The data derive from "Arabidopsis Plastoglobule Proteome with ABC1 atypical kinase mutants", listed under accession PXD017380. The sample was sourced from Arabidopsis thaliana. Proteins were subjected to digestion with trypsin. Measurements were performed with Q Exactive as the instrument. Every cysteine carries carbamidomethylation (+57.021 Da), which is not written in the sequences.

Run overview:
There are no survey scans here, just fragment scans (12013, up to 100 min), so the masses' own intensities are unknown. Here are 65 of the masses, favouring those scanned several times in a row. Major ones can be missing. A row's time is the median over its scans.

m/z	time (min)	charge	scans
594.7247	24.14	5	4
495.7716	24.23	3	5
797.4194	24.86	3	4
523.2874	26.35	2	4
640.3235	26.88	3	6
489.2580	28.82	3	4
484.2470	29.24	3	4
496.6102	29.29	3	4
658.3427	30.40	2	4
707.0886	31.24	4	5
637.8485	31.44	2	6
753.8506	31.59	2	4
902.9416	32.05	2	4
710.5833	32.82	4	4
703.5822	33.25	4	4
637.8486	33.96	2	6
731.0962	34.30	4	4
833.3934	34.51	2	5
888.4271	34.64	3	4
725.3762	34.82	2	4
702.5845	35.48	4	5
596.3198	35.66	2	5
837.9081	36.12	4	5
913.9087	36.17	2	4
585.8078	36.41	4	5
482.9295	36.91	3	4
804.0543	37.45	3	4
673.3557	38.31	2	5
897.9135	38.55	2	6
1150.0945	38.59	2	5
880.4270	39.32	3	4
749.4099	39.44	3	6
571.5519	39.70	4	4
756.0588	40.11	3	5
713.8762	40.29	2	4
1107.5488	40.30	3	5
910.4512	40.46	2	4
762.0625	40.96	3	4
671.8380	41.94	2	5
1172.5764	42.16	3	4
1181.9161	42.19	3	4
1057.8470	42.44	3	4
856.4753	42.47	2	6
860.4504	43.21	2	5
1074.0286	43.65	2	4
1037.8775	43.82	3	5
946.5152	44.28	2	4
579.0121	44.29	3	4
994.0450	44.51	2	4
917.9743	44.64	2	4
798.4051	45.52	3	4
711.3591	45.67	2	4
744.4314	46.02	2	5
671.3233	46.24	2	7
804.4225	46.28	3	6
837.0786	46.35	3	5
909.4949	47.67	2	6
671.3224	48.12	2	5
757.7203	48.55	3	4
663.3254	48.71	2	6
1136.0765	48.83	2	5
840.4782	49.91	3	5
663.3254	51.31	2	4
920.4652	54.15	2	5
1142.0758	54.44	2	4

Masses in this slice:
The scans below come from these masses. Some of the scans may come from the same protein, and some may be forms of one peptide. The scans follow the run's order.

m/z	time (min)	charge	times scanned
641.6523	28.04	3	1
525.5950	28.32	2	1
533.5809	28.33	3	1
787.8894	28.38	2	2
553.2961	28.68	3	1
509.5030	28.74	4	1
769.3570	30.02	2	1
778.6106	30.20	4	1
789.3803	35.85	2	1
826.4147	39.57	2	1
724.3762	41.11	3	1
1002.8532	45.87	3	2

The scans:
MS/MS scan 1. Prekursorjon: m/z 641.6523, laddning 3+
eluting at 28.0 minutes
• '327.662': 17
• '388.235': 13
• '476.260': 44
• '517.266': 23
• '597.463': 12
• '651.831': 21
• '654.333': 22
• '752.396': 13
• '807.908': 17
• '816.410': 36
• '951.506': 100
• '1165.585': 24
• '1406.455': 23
Peptide call: YQETVHDVPSLHEVNR
Assignment confidence: good
Other possibilities: none close
Identified fragments:
ion	m/z
y8	951.506
y8++	476.260
y14++	816.410
y10	1165.585
y4	517.266
y5	654.333
y11++	651.831
y14-NH3++	807.908
y3	388.235

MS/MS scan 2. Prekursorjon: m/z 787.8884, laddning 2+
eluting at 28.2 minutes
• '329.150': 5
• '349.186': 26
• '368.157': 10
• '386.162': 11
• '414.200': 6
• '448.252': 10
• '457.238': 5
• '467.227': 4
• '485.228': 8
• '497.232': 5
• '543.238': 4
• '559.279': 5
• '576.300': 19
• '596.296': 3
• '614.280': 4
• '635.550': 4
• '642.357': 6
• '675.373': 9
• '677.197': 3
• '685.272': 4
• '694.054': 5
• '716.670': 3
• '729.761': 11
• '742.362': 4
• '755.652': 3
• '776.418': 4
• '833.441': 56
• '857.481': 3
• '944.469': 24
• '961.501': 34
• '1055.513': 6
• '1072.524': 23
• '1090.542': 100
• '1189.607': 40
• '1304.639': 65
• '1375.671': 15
Peptide call: GAAADVEQGTVQVSDK
Assignment confidence: firm
Other possibilities: none close
Identified fragments:
ion	m/z
y10	1090.542
y12	1304.639
y8	833.441
y11	1189.607
y9	961.501
y9-NH3	944.469
y10-H2O	1072.524
y5	576.300
y13	1375.671
b5	386.162
b5-H2O	368.157
y6	675.373
int VEQG	414.200
y5-NH3	559.279
b6-H2O	467.227
b7	614.280
y7	776.418

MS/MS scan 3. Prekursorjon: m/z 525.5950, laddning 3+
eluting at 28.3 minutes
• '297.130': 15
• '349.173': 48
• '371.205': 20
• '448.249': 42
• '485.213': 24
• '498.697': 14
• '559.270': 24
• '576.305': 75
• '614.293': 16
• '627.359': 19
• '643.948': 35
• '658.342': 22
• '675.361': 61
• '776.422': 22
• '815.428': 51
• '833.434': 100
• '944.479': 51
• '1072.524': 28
Same neutral mass as scan 2, at another charge and at about the same time. The peaks in common include scan 2's b7, y5, y6, y7 and y8.
Peptide call: GAAADVEQGTVQVSDK
Assignment confidence: good
Other possibilities: none close
Identified fragments:
ion	m/z
y8	833.434
y5	576.305
y6	675.361
y8-H2O	815.428
y9-NH3	944.479
y3	349.173
y4	448.249
y10-H2O	1072.524
y5-NH3	559.270
y6-NH3	658.342
y7	776.422
b7	614.293

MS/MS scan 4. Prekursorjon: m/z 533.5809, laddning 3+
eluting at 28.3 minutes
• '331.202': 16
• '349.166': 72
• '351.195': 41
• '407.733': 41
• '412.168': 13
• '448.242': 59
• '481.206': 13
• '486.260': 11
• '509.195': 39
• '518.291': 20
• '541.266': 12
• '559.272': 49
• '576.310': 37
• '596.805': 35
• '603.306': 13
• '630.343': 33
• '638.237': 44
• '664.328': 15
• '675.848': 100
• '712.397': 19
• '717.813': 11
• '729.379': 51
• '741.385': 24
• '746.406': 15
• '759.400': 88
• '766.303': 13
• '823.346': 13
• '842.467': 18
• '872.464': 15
Peptide call: GAAADVEQGTVQVSDK + an aluminium ion in place of three protons (+23.958 Da) (site open)
Assignment confidence: tentative
Other possibilities: none close
Identified fragments:
ion	m/z
y4	448.242
y5-NH3	559.272
b7	638.237
b6	509.195
b8	766.303

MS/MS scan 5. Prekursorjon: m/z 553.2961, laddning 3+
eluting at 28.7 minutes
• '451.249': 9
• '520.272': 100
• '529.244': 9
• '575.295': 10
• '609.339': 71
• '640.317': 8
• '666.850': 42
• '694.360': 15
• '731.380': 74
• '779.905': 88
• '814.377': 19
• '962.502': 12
Peptide call: VPEDVRPSAGQALYR
Assignment confidence: good
Other possibilities: none close
Identified fragments:
ion	m/z
y14+++	520.272
y14++	779.905
y13++	731.380
y11++	609.339
y12++	666.850
y9	962.502

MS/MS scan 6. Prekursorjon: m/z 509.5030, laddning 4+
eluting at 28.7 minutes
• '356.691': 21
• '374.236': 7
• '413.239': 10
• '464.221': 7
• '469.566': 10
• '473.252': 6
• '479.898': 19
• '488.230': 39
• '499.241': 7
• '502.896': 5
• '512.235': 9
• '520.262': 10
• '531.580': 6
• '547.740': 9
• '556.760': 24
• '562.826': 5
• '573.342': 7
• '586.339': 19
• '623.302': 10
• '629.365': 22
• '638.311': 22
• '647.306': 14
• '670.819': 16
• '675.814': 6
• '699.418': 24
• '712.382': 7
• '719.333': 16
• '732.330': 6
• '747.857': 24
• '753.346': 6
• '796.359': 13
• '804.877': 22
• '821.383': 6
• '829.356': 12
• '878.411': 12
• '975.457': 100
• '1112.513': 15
Peptide call: EAIINGPDIHPGATHYSDK
Assignment confidence: firm
Other possibilities: none close
Identified fragments:
ion	m/z
y9	975.457
y9++	488.230
y14++	747.857
y10++	556.760
y15++	804.877
y13+++	479.898
y13++	719.333
y12++	670.819
y10	1112.513
y15-NH3++	796.359
y8	878.411
y4	512.235
y7	821.383
y6-H2O	732.330

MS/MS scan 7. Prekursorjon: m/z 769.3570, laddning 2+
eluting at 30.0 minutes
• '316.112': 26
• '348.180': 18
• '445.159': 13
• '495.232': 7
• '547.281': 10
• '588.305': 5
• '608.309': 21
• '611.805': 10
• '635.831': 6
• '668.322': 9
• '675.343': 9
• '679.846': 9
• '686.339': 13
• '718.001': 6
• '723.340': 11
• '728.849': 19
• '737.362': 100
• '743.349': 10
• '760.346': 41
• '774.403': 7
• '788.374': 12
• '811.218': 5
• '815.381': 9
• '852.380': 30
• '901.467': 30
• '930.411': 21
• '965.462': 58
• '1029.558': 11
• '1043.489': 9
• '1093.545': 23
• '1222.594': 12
Peptide call: DAEEKLEDLM[Oxidation]SNK
Assignment confidence: firm
Other possibilities: none close
Identified fragments:
ion	m/z
p-CH4SO++	737.362
y8	965.462
p-H2O++	760.346
y7	852.380
y8-CH4SO	901.467
b3	316.112
y9	1093.545
y5	608.309
b8	930.411
b6	686.339
b4	445.159
y10	1222.594
y6	723.340
y9-CH4SO	1029.558
y9++	547.281
y10++	611.805
b6-H2O	668.322
b7	815.381
b9	1043.489
y4	495.232

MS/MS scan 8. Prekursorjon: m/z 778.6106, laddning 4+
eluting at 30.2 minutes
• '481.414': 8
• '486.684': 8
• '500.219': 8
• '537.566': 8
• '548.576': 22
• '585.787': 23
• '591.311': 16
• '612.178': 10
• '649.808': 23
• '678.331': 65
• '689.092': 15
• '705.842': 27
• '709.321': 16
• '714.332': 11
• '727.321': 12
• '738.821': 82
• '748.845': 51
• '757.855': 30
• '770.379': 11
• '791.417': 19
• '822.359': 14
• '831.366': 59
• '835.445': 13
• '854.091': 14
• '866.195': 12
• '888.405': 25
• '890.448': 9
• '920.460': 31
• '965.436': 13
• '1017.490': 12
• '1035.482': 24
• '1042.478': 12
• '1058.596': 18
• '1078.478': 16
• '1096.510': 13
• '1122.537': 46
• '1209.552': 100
Peptide call: KQEMHSLTSQQESM[Oxidation]IQSSDEISSDEIK
Assignment confidence: good
Other possibilities: none close
Identified fragments:
ion	m/z
y11	1209.552
y6	678.331
b14++	831.366
b13-H2O++	748.845
y10	1122.537
y8	920.460
b13++	757.855
y9	1035.482
b10++	585.787
b11++	649.808
y7	791.417
b14-H2O++	822.359
b9	1042.478
y9-H2O	1017.490
b12++	714.332
b4-NH3	500.219

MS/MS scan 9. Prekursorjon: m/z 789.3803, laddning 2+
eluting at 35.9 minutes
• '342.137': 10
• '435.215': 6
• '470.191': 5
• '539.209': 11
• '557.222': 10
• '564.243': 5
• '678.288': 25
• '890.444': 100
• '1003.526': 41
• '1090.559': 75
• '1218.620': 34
Peptide call: ETEQSIVLNEMER
Assignment confidence: firm
Other possibilities: none close
Identified fragments:
ion	m/z
y7	890.444
y9	1090.559
y8	1003.526
y10	1218.620
y5	678.288
b5-H2O	557.222
b4-H2O	470.191
y4	564.243

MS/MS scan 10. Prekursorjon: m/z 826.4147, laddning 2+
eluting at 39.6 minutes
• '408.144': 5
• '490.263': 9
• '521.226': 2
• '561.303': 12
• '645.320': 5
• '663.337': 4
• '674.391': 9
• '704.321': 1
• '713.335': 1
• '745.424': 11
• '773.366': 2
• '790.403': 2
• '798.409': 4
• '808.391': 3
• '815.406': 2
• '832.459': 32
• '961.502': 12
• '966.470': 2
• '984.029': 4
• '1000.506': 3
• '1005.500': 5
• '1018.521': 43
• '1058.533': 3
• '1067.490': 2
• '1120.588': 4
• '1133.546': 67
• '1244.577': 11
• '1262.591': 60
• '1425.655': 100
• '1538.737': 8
Peptide call: ILYEDGESALASLDR
Assignment confidence: firm
Other possibilities: none close
Identified fragments:
ion	m/z
y13	1425.655
y11	1133.546
y12	1262.591
y10	1018.521
y8	832.459
y9	961.502
y5	561.303
y12-H2O	1244.577
y7	745.424
y4	490.263
y6	674.391
y14	1538.737
int YED	408.144
y10-H2O	1000.506
int LYED	521.226
y13-H2O++	704.321
y13++	713.335

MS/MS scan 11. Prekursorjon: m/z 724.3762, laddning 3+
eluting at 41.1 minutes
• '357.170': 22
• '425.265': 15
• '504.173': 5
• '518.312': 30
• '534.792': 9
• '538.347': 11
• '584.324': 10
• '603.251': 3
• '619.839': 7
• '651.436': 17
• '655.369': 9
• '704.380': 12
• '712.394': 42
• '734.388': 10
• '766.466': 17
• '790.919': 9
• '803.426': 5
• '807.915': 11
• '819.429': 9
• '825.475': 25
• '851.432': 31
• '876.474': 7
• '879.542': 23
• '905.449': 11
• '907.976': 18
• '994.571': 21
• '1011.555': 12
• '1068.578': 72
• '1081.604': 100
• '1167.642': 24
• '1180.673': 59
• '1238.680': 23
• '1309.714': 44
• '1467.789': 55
Peptide call: DAAVISM[Oxidation]GTEVSDLDLLHIR
Assignment confidence: firm
Other possibilities: none close
Identified fragments:
ion	m/z
y9	1081.604
y10	1180.673
y13	1467.789
y11	1309.714
y15++	851.432
y7	879.542
y8	994.571
y16++	907.976
y5	651.436
y6	766.466
y3	425.265
y4	538.347
y14++	807.915
y13++	734.388
y15-CH4SO++	819.429
y11++	655.369
Probable second peptide in the scan: AGSM[Oxidation]DNGDGIAVGWLGHPVFR (3+, m/z 724.68): y4 518.312, y6 712.394, y7 825.475, y8 1011.555, y9 1068.578, y10 1167.642, y11 1238.680

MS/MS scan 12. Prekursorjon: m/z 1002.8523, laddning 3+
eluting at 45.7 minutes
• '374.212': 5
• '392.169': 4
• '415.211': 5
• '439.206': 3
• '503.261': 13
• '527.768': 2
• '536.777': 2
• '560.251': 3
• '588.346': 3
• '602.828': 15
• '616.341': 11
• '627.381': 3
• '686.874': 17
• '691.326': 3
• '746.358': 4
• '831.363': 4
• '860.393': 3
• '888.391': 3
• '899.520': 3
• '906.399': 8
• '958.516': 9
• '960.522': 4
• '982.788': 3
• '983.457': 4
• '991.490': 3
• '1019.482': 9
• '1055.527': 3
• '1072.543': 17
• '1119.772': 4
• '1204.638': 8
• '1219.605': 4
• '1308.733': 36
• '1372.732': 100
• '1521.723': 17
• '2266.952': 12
Peptide call: M[Oxidation]LLEIPSGGSAFSSAGIPAPFM[Oxidation]SVIVNPGK
Assignment confidence: good
Other possibilities: none close
Identified fragments:
ion	m/z
y13	1372.732
y13-CH4SO	1308.733
b16	1521.723
y13++	686.874
b11	1072.543
y11++	602.828
b4	503.261
b5	616.341
y11	1204.638
b3	374.212
b12	1219.605
y9	960.522
a5	588.346
y6	627.381

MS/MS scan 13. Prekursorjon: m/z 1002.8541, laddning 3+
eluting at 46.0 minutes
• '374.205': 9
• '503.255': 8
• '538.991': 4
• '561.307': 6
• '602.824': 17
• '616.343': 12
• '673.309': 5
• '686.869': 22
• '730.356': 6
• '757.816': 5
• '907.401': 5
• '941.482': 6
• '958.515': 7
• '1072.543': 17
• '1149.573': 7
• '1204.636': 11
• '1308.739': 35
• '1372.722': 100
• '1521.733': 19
The same precursor as scan 12 and at about the same time. The peaks in common include that scan's b4, b5, b11, b16, y11, y11++, y13 and y13++.
Peptide call: M[Oxidation]LLEIPSGGSAFSSAGIPAPFM[Oxidation]SVIVNPGK
Assignment confidence: tentative
Other possibilities: none close
Identified fragments:
ion	m/z
y13	1372.722
y13-CH4SO	1308.739
y13++	686.869
b16	1521.733
y11++	602.824
b11	1072.543
b5	616.343
y11	1204.636
b3	374.205
b4	503.255

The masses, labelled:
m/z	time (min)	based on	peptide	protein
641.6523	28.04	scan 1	YQETVHDVPSLHEVNR	BRM
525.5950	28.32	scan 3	GAAADVEQGTVQVSDK	Uncharacterized protein At5g23890 (Q8H149)
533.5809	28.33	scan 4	GAAADVEQGTVQVSDK with an aluminium ion in place of three protons (+23.958 Da); the site is not settled (only a guess)	Uncharacterized protein At5g23890 (Q8H149), if the peptide is right
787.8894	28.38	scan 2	GAAADVEQGTVQVSDK	Uncharacterized protein At5g23890 (Q8H149)
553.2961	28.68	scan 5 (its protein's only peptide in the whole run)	VPEDVRPSAGQALYR	hypothetical protein (A0A7G2FGH9) (rests on one peptide)
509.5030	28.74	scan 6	EAIINGPDIHPGATHYSDK	NRPA1
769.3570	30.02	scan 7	DAEEKLEDLM[Oxidation]SNK	Uncharacterized protein At5g23890 (Q8H149)
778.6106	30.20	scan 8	KQEMHSLTSQQESM[Oxidation]IQSSDEISSDEIK	Uncharacterized protein At5g23890 (Q8H149)
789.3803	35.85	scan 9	ETEQSIVLNEMER	Uncharacterized protein At5g23890 (Q8H149)
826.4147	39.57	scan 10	ILYEDGESALASLDR	NRPA1
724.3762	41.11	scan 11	DAAVISM[Oxidation]GTEVSDLDLLHIR	NOP5-2
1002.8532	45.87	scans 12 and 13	M[Oxidation]LLEIPSGGSAFSSAGIPAPFM[Oxidation]SVIVNPGK	Uncharacterized protein At5g23890 (Q8H149)

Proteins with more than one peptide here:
- Scans 2, 3, 7, 8, 9 and 12: 5 peptides of Uncharacterized protein At5g23890 (At5g23890, Q8H149). These scans cover residues 122-148, 397-426, 730-742, 828-840 and 910-925 of its 946 residues. Scans 4 and 13 may belong here too.
- Scans 6 and 10: 2 peptides of DNA-directed RNA polymerase I subunit 1 (NRPA1, Q9SVY0). These scans cover residues 491-509 and 892-906 of its 1670 residues.